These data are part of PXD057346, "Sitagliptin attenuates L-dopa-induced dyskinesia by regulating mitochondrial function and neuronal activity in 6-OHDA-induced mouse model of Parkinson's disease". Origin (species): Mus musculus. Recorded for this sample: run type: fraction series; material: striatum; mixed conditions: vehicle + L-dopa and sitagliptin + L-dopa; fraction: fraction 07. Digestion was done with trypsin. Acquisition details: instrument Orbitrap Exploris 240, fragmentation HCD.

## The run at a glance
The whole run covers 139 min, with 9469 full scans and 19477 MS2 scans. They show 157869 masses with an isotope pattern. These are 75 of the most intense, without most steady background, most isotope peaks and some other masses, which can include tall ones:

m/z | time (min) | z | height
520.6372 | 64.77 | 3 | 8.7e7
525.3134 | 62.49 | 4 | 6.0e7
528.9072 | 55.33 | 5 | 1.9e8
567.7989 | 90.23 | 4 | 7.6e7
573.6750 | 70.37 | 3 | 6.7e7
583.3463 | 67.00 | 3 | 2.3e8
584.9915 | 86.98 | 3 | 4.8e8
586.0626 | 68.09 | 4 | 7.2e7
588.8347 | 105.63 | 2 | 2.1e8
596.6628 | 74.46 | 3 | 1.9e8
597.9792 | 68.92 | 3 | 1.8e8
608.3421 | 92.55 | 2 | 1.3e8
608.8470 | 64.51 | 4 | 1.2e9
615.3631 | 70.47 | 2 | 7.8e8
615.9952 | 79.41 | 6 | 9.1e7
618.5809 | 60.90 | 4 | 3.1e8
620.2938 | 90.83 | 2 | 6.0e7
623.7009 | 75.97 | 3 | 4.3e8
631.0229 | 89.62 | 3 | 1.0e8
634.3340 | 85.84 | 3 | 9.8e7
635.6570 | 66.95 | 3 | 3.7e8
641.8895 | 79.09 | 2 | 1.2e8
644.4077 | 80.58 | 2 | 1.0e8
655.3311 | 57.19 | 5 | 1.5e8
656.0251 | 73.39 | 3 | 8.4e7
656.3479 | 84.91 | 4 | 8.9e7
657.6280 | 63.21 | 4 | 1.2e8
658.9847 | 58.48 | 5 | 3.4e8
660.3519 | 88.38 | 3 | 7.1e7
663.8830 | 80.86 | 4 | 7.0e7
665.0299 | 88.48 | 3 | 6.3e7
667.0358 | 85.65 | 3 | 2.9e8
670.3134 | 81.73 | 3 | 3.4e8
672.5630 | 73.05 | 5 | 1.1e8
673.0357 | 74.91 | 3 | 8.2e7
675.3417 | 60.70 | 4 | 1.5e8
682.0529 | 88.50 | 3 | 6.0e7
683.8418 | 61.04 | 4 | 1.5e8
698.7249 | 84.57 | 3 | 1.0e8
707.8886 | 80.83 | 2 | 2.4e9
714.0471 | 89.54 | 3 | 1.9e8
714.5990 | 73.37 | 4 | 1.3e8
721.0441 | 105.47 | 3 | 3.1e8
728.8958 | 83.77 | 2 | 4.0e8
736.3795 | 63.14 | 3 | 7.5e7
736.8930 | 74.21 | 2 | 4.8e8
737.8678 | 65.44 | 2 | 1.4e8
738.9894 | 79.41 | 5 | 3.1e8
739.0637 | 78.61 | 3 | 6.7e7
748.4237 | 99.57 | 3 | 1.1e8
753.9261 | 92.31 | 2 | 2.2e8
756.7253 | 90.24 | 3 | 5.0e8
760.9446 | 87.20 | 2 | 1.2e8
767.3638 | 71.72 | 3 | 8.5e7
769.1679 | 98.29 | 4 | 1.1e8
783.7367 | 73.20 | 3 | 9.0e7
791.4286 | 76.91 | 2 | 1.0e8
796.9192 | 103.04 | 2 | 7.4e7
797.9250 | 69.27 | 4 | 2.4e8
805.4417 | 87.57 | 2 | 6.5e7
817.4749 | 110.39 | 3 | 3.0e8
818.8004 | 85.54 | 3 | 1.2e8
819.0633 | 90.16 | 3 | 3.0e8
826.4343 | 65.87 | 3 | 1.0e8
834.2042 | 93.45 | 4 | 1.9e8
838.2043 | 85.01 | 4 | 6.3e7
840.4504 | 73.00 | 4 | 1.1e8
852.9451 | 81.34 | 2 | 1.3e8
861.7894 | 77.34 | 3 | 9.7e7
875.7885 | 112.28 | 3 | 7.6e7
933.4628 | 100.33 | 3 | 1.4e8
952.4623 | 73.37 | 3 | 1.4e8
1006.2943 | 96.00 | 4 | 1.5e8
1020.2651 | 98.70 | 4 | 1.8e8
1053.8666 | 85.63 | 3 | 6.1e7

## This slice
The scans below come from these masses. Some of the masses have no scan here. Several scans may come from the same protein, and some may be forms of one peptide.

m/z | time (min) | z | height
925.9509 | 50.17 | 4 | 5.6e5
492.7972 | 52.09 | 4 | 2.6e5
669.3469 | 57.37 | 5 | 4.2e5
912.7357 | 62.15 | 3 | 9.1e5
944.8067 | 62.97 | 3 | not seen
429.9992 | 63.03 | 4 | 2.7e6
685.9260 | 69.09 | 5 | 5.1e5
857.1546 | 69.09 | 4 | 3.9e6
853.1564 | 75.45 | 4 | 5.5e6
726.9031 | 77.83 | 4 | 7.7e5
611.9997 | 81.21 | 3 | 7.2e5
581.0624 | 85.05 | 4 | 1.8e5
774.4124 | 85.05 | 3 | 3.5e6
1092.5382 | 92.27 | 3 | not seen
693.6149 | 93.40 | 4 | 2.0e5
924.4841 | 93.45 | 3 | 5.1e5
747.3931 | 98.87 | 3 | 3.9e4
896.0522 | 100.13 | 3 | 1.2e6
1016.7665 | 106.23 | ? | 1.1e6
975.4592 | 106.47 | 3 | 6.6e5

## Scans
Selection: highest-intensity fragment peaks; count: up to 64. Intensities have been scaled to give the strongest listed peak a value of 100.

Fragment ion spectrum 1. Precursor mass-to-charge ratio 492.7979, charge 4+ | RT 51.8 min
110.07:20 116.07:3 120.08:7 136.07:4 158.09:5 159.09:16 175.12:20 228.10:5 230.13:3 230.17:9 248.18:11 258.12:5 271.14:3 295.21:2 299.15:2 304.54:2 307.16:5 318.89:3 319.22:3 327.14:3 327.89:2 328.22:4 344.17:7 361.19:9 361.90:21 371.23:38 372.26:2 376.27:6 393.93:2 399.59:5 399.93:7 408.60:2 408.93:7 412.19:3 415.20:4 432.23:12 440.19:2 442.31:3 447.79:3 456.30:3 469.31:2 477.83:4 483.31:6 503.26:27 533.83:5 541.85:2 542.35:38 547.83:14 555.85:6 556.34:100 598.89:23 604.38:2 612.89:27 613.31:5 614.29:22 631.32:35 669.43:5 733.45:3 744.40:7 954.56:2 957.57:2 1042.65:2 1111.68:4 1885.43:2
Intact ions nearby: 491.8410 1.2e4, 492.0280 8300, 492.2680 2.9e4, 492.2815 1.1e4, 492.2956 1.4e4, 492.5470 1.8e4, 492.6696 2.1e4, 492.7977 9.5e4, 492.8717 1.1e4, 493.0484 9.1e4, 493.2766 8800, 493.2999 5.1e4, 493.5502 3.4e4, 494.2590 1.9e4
Peaks accounted for: 175.12 is y1 | 361.19 is y2 | 432.23 is y3 | 503.26 is y4 | 631.32 is y5 | 744.40 is y6 | 372.26 is b2 2+ | 456.30 is b4 2+ | 304.54 is b4 3+ | 328.22 is b5 3+ | 1111.68 is b6 | 556.34 is b6 2+ | 371.23 is b6 3+ | 612.89 is b7 2+ | 408.93 is b7 3+ | 669.43 is b8 2+ | 733.45 is b9 2+ | 158.09 is y1-NH3 | 344.17 is y2-NH3 | 415.20 is y3-NH3 | 614.29 is y5-NH3 | 447.79 is b4-NH3 2+ | 483.31 is b5-NH3 2+ | 547.83 is b6-NH3 2+ | 604.38 is b7-NH3 2+ | 230.13 is int. AW-CO | 258.12 is int. AW | 271.14 is int. QAA | 159.09 is W immonium | 230.17 is tag ion
Sequence: [TMT6plex]-RK[TMT6plex]PAAELIQAAWR
Match confidence: very high
Source protein: Potassium voltage-gated channel subfamily KQT member 3 (Kcnq3, Q8K3F6)

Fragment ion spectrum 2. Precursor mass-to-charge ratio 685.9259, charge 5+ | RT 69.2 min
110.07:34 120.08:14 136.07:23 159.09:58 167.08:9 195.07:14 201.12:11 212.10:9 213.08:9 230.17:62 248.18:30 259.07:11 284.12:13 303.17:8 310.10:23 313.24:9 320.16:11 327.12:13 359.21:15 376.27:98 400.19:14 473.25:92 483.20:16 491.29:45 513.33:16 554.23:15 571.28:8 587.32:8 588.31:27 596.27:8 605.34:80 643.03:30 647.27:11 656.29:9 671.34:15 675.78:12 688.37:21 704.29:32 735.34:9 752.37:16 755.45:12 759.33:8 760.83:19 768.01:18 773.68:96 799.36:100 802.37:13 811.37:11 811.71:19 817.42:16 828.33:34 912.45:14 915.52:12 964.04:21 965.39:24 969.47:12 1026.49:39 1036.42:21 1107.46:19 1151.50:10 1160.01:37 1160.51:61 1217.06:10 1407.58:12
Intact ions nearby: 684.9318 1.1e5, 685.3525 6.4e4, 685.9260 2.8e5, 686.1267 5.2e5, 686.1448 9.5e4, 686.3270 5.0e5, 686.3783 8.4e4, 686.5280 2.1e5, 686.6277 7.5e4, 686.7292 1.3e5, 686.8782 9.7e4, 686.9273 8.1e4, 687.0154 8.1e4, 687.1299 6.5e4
Peaks accounted for: 376.27 is y1 | 491.29 is y2 | 605.34 is y3 | 303.17 is y3 2+ | 752.37 is y4 | 359.21 is b1 | 473.25 is b2 | 799.36 is b5 | 912.45 is b6 | 969.47 is b7 | 1026.49 is b8 | 735.34 is b19 3+ | 1160.01 is b20 2+ | 773.68 is b20 3+ | 811.37 is b21 3+ | 587.32 is y3-H2O | 588.31 is y3-NH3 | 688.37 is y4-CH4SO | 1151.50 is b20-NH3 2+ | 212.10 is int. NP | 284.12 is int. PAD | 327.12 is int. PND | 110.07 is H immonium | 159.09 is W immonium | 230.17 is tag ion | 811.71 is b21 3+ iso1 | 1160.51 is b20 2+ iso1
Sequence: [TMT6plex]-ENPNDLGGWAAHGDRESPADLLEM[Oxidation]NDK[TMT6plex]
Match confidence: very high
Source protein: Reticulon-3 (Rtn3, Q9ES97)

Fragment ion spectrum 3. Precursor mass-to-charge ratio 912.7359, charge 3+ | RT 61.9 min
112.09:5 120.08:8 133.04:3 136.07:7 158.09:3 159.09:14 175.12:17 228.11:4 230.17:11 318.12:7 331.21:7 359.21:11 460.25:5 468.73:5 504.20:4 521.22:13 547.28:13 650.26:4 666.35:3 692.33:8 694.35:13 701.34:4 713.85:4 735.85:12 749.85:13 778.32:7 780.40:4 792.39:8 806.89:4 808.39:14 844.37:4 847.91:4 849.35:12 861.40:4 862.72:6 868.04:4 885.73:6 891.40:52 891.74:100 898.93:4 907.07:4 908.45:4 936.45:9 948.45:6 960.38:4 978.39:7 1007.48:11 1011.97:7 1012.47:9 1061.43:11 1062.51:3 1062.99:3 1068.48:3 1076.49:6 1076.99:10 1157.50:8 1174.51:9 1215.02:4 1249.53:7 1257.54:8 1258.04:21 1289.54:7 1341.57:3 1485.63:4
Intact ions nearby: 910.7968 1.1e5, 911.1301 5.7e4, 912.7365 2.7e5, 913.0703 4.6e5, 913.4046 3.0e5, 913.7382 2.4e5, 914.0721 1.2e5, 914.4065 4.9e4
Peaks accounted for: 175.12 is y1 | 521.22 is y3 | 650.26 is y4 | 778.32 is y5 | 849.35 is y6 | 978.39 is y7 | 359.21 is b1 | 460.25 is b2 | 547.28 is b3 | 694.35 is b4 | 808.39 is b5 | 936.45 is b6 | 1007.48 is b7 | 692.33 is b10 2+ | 749.85 is b11 2+ | 158.09 is y1-NH3 | 318.12 is y2-NH3 | 504.20 is y3-NH3 | 960.38 is y7-H2O | 1061.43 is y8-CH4SO | 1174.51 is y9-CH4SO | 1289.54 is y10-CH4SO | 331.21 is a1 | 666.35 is a4 | 780.40 is a5 | 908.45 is a6 | 891.40 is precursor-CH4SO 3+ | 112.09 is R-NH3 immonium | 120.08 is F immonium | 133.04 is C(cam) immonium | 136.07 is Y immonium | 159.09 is W immonium | 230.17 is tag ion | 891.74 is precursor-CH4SO 3+ iso1
Sequence: [TMT6plex]-ETSFNQAYGRDLM[Oxidation]EAQEWC[Carbamidomethyl]R
Match confidence: very high
Source protein: Serine/threonine-protein kinase mTOR (Mtor, Q9JLN9)

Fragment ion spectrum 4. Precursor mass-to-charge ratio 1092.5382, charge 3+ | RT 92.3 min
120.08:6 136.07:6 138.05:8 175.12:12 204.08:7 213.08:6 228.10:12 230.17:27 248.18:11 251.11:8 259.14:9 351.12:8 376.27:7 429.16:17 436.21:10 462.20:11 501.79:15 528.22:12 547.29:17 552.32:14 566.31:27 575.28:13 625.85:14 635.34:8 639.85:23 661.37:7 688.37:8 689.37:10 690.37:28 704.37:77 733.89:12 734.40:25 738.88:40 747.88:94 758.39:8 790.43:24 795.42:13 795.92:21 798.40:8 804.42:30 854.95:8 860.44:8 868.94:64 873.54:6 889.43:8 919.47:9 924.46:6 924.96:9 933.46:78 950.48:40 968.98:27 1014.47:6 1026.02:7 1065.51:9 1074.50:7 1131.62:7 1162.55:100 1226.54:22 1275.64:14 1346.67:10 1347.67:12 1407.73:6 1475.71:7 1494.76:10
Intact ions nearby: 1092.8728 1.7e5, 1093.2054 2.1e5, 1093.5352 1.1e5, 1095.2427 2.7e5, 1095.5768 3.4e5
Peaks accounted for: 175.12 is y1 | 798.40 is y6 | 1014.47 is y8 | 1226.54 is y10 | 873.54 is b4 | 501.79 is b5 2+ | 1131.62 is b6 | 566.31 is b6 2+ | 639.85 is b7 2+ | 1407.73 is b8 | 704.37 is b8 2+ | 1494.76 is b9 | 747.88 is b9 2+ | 804.42 is b10 2+ | 868.94 is b11 2+ | 933.46 is b12 2+ | 968.98 is b13 2+ | 259.14 is y2-NH3 | 635.34 is y5-CH4SO | 734.40 is y6-CH4SO | 950.48 is y8-CH4SO | 1065.51 is y9-CH4SO | 1162.55 is y10-CH4SO | 1275.64 is y11-CH4SO | 1346.67 is y12-CH4SO | 1475.71 is y13-CH4SO | 738.88 is b9-H2O 2+ | 795.42 is b10-H2O 2+ | 860.44 is b11-NH3 2+ | 924.46 is b12-H2O 2+ | 213.08 is int. PD | 429.16 is int. PDTD | 528.22 is int. PDTDV | 120.08 is F immonium | 136.07 is Y immonium | 230.17 is tag ion | 795.92 is b10-H2O 2+ iso1 | 924.96 is b12-H2O 2+ iso1 | 1347.67 is y12-CH4SO iso1
Sequence: [TMT6plex]-GTK[TMT6plex]QEEFESIEEALPDTDVLYM[Oxidation]TR
Match confidence: very high
Source protein: Multifunctional protein CAD (Cad, B2RQC6)

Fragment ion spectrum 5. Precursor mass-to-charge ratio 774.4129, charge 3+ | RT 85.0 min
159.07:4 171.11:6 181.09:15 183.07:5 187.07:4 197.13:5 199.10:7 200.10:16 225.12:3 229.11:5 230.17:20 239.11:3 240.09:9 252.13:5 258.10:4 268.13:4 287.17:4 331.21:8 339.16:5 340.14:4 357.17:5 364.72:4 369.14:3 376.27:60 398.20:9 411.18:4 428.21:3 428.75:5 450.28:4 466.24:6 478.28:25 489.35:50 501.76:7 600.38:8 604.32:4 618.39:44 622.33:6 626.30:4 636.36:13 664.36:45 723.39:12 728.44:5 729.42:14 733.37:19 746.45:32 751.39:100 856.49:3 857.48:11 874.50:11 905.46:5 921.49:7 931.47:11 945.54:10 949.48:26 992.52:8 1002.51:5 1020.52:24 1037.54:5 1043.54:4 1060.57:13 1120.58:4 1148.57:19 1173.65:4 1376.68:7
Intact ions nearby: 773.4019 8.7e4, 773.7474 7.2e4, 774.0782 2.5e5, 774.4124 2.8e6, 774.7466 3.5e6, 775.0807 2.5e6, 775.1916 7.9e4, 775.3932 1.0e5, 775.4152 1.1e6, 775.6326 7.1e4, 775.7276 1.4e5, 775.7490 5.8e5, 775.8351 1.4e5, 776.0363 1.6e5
Peaks accounted for: 376.27 is y1 | 489.35 is y2 | 618.39 is y3 | 746.45 is y4 | 874.50 is y5 | 945.54 is y6 | 1060.57 is y7 | 1173.65 is y8 | 331.21 is b1 | 478.28 is b2 | 664.36 is b3 | 751.39 is b4 | 949.48 is b6 | 1020.52 is b7 | 1148.57 is b8 | 1376.68 is b10 | 600.38 is y3-H2O | 728.44 is y4-H2O | 729.42 is y4-NH3 | 364.72 is y4-H2O 2+ | 856.49 is y5-H2O | 857.48 is y5-NH3 | 428.75 is y5-H2O 2+ | 1043.54 is y7-NH3 | 733.37 is b4-H2O | 931.47 is b6-H2O | 1002.51 is b7-H2O | 450.28 is a2 | 636.36 is a3 | 723.39 is a4 | 921.49 is a6 | 992.52 is a7 | 1120.58 is a8 | 159.07 is int. DA-CO | 171.11 is int. PT-CO | 181.09 is int. PT-H2O | 187.07 is int. DA | 199.10 is int. PT | 200.10 is int. AQ | 229.11 is int. LD | 240.09 is int. QE-H2O | 258.10 is int. QE | 357.17 is int. QLD | 398.20 is int. PTAQ | 428.21 is int. AQLD | 626.30 is int. PTAQLD | 230.17 is tag ion
Sequence: [TMT6plex]-TFWSPTAQLDAQQEIK[TMT6plex]
Match confidence: very high
Source protein: WD repeat-containing protein 41 (Wdr41, Q3UDP0)

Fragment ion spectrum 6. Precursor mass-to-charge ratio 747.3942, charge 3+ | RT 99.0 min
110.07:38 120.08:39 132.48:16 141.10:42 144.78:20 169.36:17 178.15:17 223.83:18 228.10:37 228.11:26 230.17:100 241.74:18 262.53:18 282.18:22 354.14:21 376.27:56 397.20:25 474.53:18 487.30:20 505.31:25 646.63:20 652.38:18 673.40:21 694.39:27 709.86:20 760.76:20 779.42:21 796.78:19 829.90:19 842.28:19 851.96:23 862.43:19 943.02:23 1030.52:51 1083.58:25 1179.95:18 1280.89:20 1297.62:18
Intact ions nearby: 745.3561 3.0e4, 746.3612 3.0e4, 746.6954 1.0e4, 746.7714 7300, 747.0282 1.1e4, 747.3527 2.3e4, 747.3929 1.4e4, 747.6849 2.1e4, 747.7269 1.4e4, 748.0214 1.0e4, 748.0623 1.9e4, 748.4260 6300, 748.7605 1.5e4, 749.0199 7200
Peaks accounted for: none
Sequence: not identified

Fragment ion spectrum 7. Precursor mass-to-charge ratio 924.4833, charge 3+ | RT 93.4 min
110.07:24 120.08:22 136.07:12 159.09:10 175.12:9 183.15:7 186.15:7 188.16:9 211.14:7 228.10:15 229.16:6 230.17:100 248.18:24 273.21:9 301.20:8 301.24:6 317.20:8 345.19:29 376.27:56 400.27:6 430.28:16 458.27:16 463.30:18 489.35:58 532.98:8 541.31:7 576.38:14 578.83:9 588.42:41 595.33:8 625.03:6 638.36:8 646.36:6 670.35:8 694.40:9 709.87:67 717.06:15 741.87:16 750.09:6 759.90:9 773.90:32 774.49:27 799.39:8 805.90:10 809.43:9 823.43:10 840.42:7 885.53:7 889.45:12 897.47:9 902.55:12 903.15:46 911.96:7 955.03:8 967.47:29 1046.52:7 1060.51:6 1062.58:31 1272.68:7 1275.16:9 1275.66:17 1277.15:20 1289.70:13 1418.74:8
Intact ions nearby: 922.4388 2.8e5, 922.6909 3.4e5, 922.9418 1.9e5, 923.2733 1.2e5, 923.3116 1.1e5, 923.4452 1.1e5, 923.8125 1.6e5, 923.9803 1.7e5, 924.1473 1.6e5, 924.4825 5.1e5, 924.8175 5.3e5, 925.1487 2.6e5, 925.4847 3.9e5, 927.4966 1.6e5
Peaks accounted for: 376.27 is y1 | 489.35 is y2 | 588.42 is y3 | 774.49 is y4 | 902.55 is y5 | 1062.58 is y6 | 1289.70 is y8 | 955.03 is y11 2+ | 345.19 is b1 | 458.27 is b2 | 741.87 is b8 2+ | 805.90 is b9 2+ | 885.53 is y5-NH3 | 1272.68 is y8-NH3 | 541.31 is b3-CH4SO | 670.35 is b4-CH4SO | 799.39 is b5-CH4SO | 1418.74 is b8-CH4SO | 317.20 is a1 | 430.28 is a2 | 903.15 is precursor-CH4SO 3+ | 120.08 is F immonium | 159.09 is W immonium | 230.17 is tag ion
Sequence: [TMT6plex]-DLM[Oxidation]EEK[TMT6plex]FDQVC[Carbamidomethyl]QWVLK[TMT6plex]
Match confidence: very high
Source protein: Serine/threonine-protein kinase mTOR (Mtor, Q9JLN9)

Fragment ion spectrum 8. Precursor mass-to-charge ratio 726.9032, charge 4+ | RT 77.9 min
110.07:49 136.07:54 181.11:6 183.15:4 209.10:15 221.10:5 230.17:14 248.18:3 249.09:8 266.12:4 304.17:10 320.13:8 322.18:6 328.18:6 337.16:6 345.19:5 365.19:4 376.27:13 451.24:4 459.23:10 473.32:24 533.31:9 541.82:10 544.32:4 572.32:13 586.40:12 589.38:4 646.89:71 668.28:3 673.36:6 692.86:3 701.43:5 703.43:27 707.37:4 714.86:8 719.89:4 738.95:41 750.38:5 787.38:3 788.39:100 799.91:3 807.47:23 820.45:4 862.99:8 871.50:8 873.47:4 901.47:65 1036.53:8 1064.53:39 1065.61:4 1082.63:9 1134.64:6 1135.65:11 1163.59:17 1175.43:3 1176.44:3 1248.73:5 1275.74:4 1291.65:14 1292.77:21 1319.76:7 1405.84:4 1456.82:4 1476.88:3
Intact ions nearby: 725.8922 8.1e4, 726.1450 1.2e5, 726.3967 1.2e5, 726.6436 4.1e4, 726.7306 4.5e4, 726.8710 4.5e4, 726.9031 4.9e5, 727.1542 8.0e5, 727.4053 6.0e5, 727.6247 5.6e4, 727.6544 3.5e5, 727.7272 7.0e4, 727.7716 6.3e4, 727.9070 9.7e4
Peaks accounted for: 376.27 is y1 | 473.32 is y2 | 586.40 is y3 | 701.43 is y4 | 1082.63 is y7 | 541.82 is y7 2+ | 1292.77 is y9 | 646.89 is y9 2+ | 1405.84 is y10 | 703.43 is y10 2+ | 1476.88 is y11 | 738.95 is y11 2+ | 807.47 is y12 2+ | 871.50 is y13 2+ | 345.19 is b1 | 459.23 is b2 | 572.32 is b3 | 673.36 is b4 | 788.39 is b5 | 901.47 is b6 | 1064.53 is b7 | 1163.59 is b8 | 1291.65 is b9 | 714.86 is b10 2+ | 750.38 is b11 2+ | 1065.61 is y7-NH3 | 533.31 is y7-NH3 2+ | 1275.74 is y9-NH3 | 862.99 is y13-NH3 2+ | 544.32 is a3 | 873.47 is a6 | 1036.53 is a7 | 181.11 is int. HA-CO | 209.10 is int. HA | 266.12 is int. QH | 322.18 is int. HAI | 337.16 is int. QHA | 365.19 is int. VQH | 707.37 is int. PLPQRD | 110.07 is H immonium | 136.07 is Y immonium | 230.17 is tag ion
Sequence: [TMT6plex]-DNLTDLYVQHAIPLPQRDLPK[TMT6plex]
Match confidence: very high
Source protein: Ashwin (Q922M7)

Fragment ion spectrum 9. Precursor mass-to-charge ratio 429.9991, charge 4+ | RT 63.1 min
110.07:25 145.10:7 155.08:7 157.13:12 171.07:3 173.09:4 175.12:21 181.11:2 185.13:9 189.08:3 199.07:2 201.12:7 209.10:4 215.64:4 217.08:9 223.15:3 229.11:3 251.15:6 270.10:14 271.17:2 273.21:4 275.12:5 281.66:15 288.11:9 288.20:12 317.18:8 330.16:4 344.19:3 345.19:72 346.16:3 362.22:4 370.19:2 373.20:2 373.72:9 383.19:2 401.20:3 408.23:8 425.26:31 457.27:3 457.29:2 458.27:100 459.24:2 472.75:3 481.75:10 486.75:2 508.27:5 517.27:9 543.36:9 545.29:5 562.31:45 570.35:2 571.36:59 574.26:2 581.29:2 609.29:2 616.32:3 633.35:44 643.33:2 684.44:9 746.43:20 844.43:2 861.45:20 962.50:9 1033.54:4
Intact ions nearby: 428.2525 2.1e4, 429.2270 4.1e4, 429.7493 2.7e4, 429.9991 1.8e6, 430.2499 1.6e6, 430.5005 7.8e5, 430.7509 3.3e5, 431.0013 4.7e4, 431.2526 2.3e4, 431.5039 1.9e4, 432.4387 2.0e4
Peaks accounted for: 175.12 is y1 | 288.20 is y2 | 425.26 is y3 | 562.31 is y4 | 281.66 is y4 2+ | 633.35 is y5 | 317.18 is y5 2+ | 746.43 is y6 | 373.72 is y6 2+ | 861.45 is y7 | 962.50 is y8 | 481.75 is y8 2+ | 1033.54 is y9 | 517.27 is y9 2+ | 345.19 is b1 | 458.27 is b2 | 571.36 is b3 | 684.44 is b4 | 271.17 is y2-NH3 | 408.23 is y3-NH3 | 545.29 is y4-NH3 | 616.32 is y5-NH3 | 844.43 is y7-NH3 | 472.75 is y8-H2O 2+ | 508.27 is y9-H2O 2+ | 543.36 is a3 | 145.10 is int. AT-CO | 155.08 is int. AT-H2O | 157.13 is int. LA-CO | 173.09 is int. AT | 181.11 is int. AH-CO | 185.13 is int. LA | 189.08 is int. TD-CO | 199.07 is int. TD-H2O | 201.12 is int. DL-CO | 209.10 is int. AH | 217.08 is int. TD | 223.15 is int. HL-CO | 229.11 is int. DL | 251.15 is int. HL | 270.10 is int. ATD-H2O | 275.12 is int. HH | 288.11 is int. ATD | 330.16 is int. TDL | 346.16 is int. AHH | 401.20 is int. LATD | 459.24 is int. LAHH | 110.07 is H immonium
Sequence: [TMT6plex]-DIILATDLAHHLR
Match confidence: very high
Source protein: cGMP-dependent 3',5'-cyclic phosphodiesterase (Pde2a, Q922S4)

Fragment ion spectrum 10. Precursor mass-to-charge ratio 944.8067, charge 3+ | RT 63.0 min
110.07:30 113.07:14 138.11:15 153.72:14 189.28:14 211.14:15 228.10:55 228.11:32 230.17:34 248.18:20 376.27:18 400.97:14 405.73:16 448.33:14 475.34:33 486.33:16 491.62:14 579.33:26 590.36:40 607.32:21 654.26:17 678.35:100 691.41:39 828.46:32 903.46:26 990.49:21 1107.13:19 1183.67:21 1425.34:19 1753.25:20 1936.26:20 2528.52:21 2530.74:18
Peaks accounted for: 376.27 is y1 | 475.34 is y2 | 590.36 is y3 | 691.41 is y4 | 828.46 is y5 | 1183.67 is y8 | 607.32 is b3 | 678.35 is b4 | 903.46 is b6 | 990.49 is b7 | 405.73 is y5-H2O 2+ | 579.33 is a3 | 110.07 is H immonium | 230.17 is tag ion
Sequence: [TMT6plex]-Q[Deamidated]TFAPQSGPQSSSDILEHTDVK[TMT6plex] via the M+1 peak
Match confidence: high
Source protein: Reticulon-3 (Rtn3, Q9ES97)

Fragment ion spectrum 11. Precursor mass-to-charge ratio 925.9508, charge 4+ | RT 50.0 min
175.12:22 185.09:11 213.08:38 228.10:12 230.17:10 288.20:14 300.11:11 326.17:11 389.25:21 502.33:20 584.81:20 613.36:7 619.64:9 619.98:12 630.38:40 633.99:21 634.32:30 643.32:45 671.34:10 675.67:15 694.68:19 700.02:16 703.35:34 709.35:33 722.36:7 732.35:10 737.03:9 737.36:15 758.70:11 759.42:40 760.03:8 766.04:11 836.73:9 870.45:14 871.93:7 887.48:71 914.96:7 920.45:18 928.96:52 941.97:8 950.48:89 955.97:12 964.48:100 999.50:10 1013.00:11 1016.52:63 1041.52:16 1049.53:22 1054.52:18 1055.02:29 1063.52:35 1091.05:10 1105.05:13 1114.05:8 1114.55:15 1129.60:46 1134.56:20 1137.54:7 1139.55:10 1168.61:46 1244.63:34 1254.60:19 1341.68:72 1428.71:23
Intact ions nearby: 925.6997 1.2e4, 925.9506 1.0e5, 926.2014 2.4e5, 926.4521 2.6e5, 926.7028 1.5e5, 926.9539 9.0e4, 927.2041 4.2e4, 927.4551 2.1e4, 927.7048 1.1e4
Peaks accounted for: 175.12 is y1 | 288.20 is y2 | 389.25 is y3 | 502.33 is y4 | 630.38 is y5 | 759.42 is y6 | 887.48 is y7 | 1016.52 is y8 | 1129.60 is y9 | 1244.63 is y10 | 1341.68 is y11 | 671.34 is y11 2+ | 1428.71 is y12 | 1168.61 is b6 | 584.81 is b6 2+ | 871.93 is b11 2+ | 928.96 is b13 2+ | 619.64 is b13 3+ | 964.48 is b14 2+ | 643.32 is b14 3+ | 1013.00 is b15 2+ | 675.67 is b15 3+ | 1063.52 is b16 2+ | 709.35 is b16 3+ | 613.36 is y5-NH3 | 870.45 is y7-NH3 | 999.50 is y8-NH3 | 920.45 is b13-NH3 2+ | 955.97 is b14-NH3 2+ | 1054.52 is b16-H2O 2+ | 1055.02 is b16-NH3 2+ | 185.09 is int. SP | 213.08 is int. PD | 300.11 is int. SPD | 326.17 is int. PDL | 230.17 is tag ion | 619.98 is b13 3+ iso1
Sequence: [TMT6plex]-SK[TMT6plex]YSEDSRETTGGAPTM[Oxidation]SPDLEQEQLTIR
Match confidence: very high
Source protein: Reticulon-3 (Rtn3, Q9ES97)

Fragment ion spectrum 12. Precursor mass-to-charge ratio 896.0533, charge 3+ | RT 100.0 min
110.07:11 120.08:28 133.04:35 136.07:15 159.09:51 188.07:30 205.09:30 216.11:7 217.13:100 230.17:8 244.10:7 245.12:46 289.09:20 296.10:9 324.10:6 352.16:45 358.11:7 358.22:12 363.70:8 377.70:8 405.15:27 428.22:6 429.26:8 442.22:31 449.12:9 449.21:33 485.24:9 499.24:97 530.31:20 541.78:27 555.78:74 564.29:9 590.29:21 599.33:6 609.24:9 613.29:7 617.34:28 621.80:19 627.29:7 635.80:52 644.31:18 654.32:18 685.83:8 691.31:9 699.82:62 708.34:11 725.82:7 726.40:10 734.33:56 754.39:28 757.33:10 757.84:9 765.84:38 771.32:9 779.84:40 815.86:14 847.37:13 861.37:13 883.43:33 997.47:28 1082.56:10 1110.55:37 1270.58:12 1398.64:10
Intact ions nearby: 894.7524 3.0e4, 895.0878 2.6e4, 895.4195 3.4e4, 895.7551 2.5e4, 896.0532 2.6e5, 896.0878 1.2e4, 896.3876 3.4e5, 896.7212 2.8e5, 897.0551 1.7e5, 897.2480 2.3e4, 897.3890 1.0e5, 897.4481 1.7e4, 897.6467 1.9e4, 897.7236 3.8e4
Peaks accounted for: 205.09 is y1 | 352.16 is y2 | 449.21 is y3 | 609.24 is y4 | 358.22 is b1 | 429.26 is b2 | 530.31 is b3 | 617.34 is b4 | 754.39 is b5 | 377.70 is b5 2+ | 883.43 is b6 | 442.22 is b6 2+ | 997.47 is b7 | 499.24 is b7 2+ | 1110.55 is b8 | 555.78 is b8 2+ | 1270.58 is b9 | 635.80 is b9 2+ | 1398.64 is b10 | 699.82 is b10 2+ | 779.84 is b11 2+ | 861.37 is b12 2+ | 599.33 is b4-H2O | 627.29 is b9-NH3 2+ | 691.31 is b10-NH3 2+ | 771.32 is b11-NH3 2+ | 726.40 is a5 | 1082.56 is a8 | 216.11 is int. GW-CO | 217.13 is int. PF-CO | 244.10 is int. GW | 245.12 is int. PF | 289.09 is int. C[Carbamidomethyl]Q | 296.10 is int. C[Carbamidomethyl]Y-CO | 324.10 is int. C[Carbamidomethyl]Y | 405.15 is int. C[Carbamidomethyl]PF | 449.12 is int. C[Carbamidomethyl]QC[Carbamidomethyl] | 110.07 is H immonium | 120.08 is F immonium | 133.04 is C(cam) immonium | 136.07 is Y immonium | 159.09 is W immonium | 230.17 is tag ion
Sequence: [TMT6plex]-QATSHENLC[Carbamidomethyl]QC[Carbamidomethyl]YIGWC[Carbamidomethyl]PFW
Match confidence: very high
Source protein: Serine/threonine-protein kinase mTOR (Mtor, Q9JLN9)

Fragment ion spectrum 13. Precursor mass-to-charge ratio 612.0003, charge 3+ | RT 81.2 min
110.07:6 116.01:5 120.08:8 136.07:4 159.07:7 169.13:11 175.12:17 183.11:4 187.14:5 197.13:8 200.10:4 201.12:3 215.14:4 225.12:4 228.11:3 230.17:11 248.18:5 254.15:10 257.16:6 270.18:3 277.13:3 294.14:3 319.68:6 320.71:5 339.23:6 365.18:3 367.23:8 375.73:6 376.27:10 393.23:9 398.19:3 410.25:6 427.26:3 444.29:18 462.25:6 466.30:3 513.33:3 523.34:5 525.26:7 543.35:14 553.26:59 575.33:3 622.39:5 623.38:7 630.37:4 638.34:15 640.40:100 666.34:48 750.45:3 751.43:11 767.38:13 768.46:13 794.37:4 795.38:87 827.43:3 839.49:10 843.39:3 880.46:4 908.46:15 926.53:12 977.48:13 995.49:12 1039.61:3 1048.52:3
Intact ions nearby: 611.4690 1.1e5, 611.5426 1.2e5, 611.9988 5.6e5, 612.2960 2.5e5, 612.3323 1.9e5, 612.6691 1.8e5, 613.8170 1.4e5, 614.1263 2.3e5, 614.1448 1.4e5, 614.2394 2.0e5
Peaks accounted for: 175.12 is y1 | 444.29 is y4 | 543.35 is y5 | 640.40 is y6 | 320.71 is y6 2+ | 768.46 is y7 | 839.49 is y8 | 926.53 is y9 | 1039.61 is y10 | 393.23 is b1 | 553.26 is b2 | 666.34 is b3 | 795.38 is b4 | 908.46 is b5 | 995.49 is b6 | 257.16 is y2-NH3 | 427.26 is y4-NH3 | 623.38 is y6-NH3 | 751.43 is y7-NH3 | 977.48 is b6-H2O | 1048.52 is b7-H2O | 525.26 is a2 | 638.34 is a3 | 767.38 is a4 | 880.46 is a5 | 159.07 is int. SA | 169.13 is int. PV-CO | 183.11 is int. LS-H2O | 197.13 is int. PV | 200.10 is int. AQ | 201.12 is int. LS | 254.15 is int. PVG | 270.18 is int. VGL | 367.23 is int. PVGL | 466.30 is int. PVGLV | 136.07 is Y immonium | 230.17 is tag ion
Sequence: [TMT6plex]-YC[Carbamidomethyl]IELSAQPVGLVR
Match confidence: very high
Source protein: BBSome complex member BBS1 (Bbs1, Q3V3N7)

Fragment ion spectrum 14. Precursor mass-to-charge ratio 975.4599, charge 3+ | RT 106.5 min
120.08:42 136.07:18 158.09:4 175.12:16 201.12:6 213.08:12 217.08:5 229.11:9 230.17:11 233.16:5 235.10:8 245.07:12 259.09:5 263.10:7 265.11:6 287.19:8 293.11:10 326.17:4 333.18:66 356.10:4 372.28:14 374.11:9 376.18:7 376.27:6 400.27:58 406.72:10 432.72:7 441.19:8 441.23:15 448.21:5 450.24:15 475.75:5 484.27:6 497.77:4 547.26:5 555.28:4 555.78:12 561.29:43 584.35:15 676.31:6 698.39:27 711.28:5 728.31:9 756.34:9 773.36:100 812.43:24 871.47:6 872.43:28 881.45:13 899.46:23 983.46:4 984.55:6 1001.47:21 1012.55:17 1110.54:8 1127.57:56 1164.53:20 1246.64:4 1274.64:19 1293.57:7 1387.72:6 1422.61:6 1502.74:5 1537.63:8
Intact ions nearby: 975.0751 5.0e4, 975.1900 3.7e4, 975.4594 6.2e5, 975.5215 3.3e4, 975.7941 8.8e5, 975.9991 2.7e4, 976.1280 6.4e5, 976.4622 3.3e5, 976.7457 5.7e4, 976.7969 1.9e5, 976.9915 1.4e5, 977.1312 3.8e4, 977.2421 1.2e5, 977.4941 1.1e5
Peaks accounted for: 175.12 is y1 | 333.18 is y3 | 448.21 is y4 | 561.29 is y5 | 676.31 is y6 | 773.36 is y7 | 872.43 is y8 | 1001.47 is y9 | 1164.53 is y10 | 1293.57 is y11 | 1422.61 is y12 | 1537.63 is y13 | 287.19 is b1 | 400.27 is b2 | 584.35 is b4 | 698.39 is b5 | 812.43 is b6 | 899.46 is b7 | 1012.55 is b8 | 1127.57 is b9 | 1274.64 is b10 | 1387.72 is b11 | 1502.74 is b12 | 158.09 is y1-NH3 | 756.34 is y7-NH3 | 983.46 is y9-H2O | 881.45 is b7-H2O | 1110.54 is b9-NH3 | 372.28 is a2 | 871.47 is a7 | 984.55 is a8 | 1246.64 is a10 | 201.12 is int. SL | 213.08 is int. PD | 217.08 is int. DE-CO | 229.11 is int. LD | 235.10 is int. DF-CO | 245.07 is int. DE | 259.09 is int. EE | 263.10 is int. DF | 265.11 is int. EY-CO | 293.11 is int. EY | 326.17 is int. EVP | 356.10 is int. DEE-H2O | 374.11 is int. DEE | 376.18 is int. LDF | 441.19 is int. EVPD | 120.08 is F immonium | 136.07 is Y immonium | 230.17 is tag ion
Sequence: [TMT6plex]-GLPSNNSLDFLDEEYEVPDLDGTR
Match confidence: very high
Source protein: cGMP-dependent 3',5'-cyclic phosphodiesterase (Pde2a, Q922S4)

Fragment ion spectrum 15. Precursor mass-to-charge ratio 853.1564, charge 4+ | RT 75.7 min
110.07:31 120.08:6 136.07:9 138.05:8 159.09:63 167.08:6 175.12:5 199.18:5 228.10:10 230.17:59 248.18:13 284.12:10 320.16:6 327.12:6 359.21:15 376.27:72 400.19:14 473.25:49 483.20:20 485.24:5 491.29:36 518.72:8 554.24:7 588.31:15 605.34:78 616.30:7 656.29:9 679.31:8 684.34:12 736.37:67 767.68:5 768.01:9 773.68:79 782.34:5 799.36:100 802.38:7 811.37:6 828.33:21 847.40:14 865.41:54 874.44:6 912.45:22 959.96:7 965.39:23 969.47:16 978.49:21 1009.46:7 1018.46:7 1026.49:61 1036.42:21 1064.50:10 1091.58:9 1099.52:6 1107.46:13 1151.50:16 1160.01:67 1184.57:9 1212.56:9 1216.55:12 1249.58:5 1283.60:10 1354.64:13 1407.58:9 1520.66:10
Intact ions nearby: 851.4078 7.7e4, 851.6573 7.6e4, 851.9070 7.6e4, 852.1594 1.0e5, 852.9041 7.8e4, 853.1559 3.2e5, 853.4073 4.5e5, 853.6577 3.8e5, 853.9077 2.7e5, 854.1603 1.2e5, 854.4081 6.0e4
Against scan 2, the neutral mass is about 16.00 Da lighter. Recurring here: that scan's b7, b8, b20 2+, b20 3+, b21 3+, y1, y2 and y3. Shifted by that mass: that scan's y4 to 736.37.
Peaks accounted for: 376.27 is y1 | 491.29 is y2 | 605.34 is y3 | 736.37 is y4 | 865.41 is y5 | 978.49 is y6 | 1091.58 is y7 | 959.96 is y15 2+ | 1099.52 is y18 2+ | 1249.58 is y21 2+ | 359.21 is b1 | 473.25 is b2 | 684.34 is b4 | 799.36 is b5 | 912.45 is b6 | 969.47 is b7 | 1026.49 is b8 | 1212.56 is b9 | 1283.60 is b10 | 1354.64 is b11 | 1018.46 is b17 2+ | 679.31 is b17 3+ | 1160.01 is b20 2+ | 773.68 is b20 3+ | 1216.55 is b21 2+ | 811.37 is b21 3+ | 588.31 is y3-NH3 | 847.40 is y5-H2O | 782.34 is b5-NH3 | 1009.46 is b17-H2O 2+ | 1151.50 is b20-NH3 2+ | 1184.57 is a9 | 284.12 is int. PAD | 327.12 is int. PND | 110.07 is H immonium | 159.09 is W immonium | 230.17 is tag ion
Sequence: [TMT6plex]-ENPNDLGGWAAHGDRESPADLLEMNDK[TMT6plex]
Match confidence: very high
Source protein: Reticulon-3 (Rtn3, Q9ES97)

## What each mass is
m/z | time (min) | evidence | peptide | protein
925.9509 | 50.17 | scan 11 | [TMT6plex]-SK[TMT6plex]YSEDSRETTGGAPTM[Oxidation]SPDLEQEQLTIR | Rtn3
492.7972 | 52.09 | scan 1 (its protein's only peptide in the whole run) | [TMT6plex]-RK[TMT6plex]PAAELIQAAWR | Kcnq3 (rests on one peptide)
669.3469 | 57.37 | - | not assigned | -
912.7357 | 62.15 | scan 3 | [TMT6plex]-ETSFNQAYGRDLM[Oxidation]EAQEWC[Carbamidomethyl]R | Mtor
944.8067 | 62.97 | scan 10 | [TMT6plex]-Q[Deamidated]TFAPQSGPQSSSDILEHTDVK[TMT6plex] via the M+1 peak | Rtn3
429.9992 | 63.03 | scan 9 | [TMT6plex]-DIILATDLAHHLR | Pde2a
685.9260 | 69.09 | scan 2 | [TMT6plex]-ENPNDLGGWAAHGDRESPADLLEM[Oxidation]NDK[TMT6plex] | Rtn3
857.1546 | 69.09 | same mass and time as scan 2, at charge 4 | [TMT6plex]-ENPNDLGGWAAHGDRESPADLLEM[Oxidation]NDK[TMT6plex] | Rtn3
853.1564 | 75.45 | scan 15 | [TMT6plex]-ENPNDLGGWAAHGDRESPADLLEMNDK[TMT6plex] | Rtn3
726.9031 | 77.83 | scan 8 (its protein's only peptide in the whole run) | [TMT6plex]-DNLTDLYVQHAIPLPQRDLPK[TMT6plex] | Ashwin (Q922M7) (rests on one peptide)
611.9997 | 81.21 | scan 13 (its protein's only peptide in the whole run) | [TMT6plex]-YC[Carbamidomethyl]IELSAQPVGLVR | Bbs1 (rests on one peptide)
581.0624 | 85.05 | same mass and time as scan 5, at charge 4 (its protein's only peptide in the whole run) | [TMT6plex]-TFWSPTAQLDAQQEIK[TMT6plex] | Wdr41 (rests on one peptide)
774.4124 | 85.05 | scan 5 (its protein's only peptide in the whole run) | [TMT6plex]-TFWSPTAQLDAQQEIK[TMT6plex] | Wdr41 (rests on one peptide)
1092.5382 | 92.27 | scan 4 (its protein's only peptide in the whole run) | [TMT6plex]-GTK[TMT6plex]QEEFESIEEALPDTDVLYM[Oxidation]TR | Cad (rests on one peptide)
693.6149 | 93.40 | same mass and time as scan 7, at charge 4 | [TMT6plex]-DLM[Oxidation]EEK[TMT6plex]FDQVC[Carbamidomethyl]QWVLK[TMT6plex] | Mtor
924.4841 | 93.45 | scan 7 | [TMT6plex]-DLM[Oxidation]EEK[TMT6plex]FDQVC[Carbamidomethyl]QWVLK[TMT6plex] | Mtor
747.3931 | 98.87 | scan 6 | not assigned | -
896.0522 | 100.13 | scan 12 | [TMT6plex]-QATSHENLC[Carbamidomethyl]QC[Carbamidomethyl]YIGWC[Carbamidomethyl]PFW | Mtor
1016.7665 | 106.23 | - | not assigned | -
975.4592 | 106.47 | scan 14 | [TMT6plex]-GLPSNNSLDFLDEEYEVPDLDGTR | Pde2a

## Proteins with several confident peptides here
- Scans 2, 10, 11 and 15: 3 peptides of Reticulon-3 (Rtn3, Q9ES97). These scans cover residues 254-280, 656-684 and 710-731 of its 964 residues.
- Scans 3, 7 and 12: 3 peptides of Serine/threonine-protein kinase mTOR (Mtor, Q9JLN9). These scans cover residues 364-379, 2067-2086 and 2531-2549 of its 2549 residues.
- Scans 9 and 14: 2 peptides of cGMP-dependent 3',5'-cyclic phosphodiesterase (Pde2a, Q922S4). These scans cover residues 762-774 and 905-928 of its 939 residues.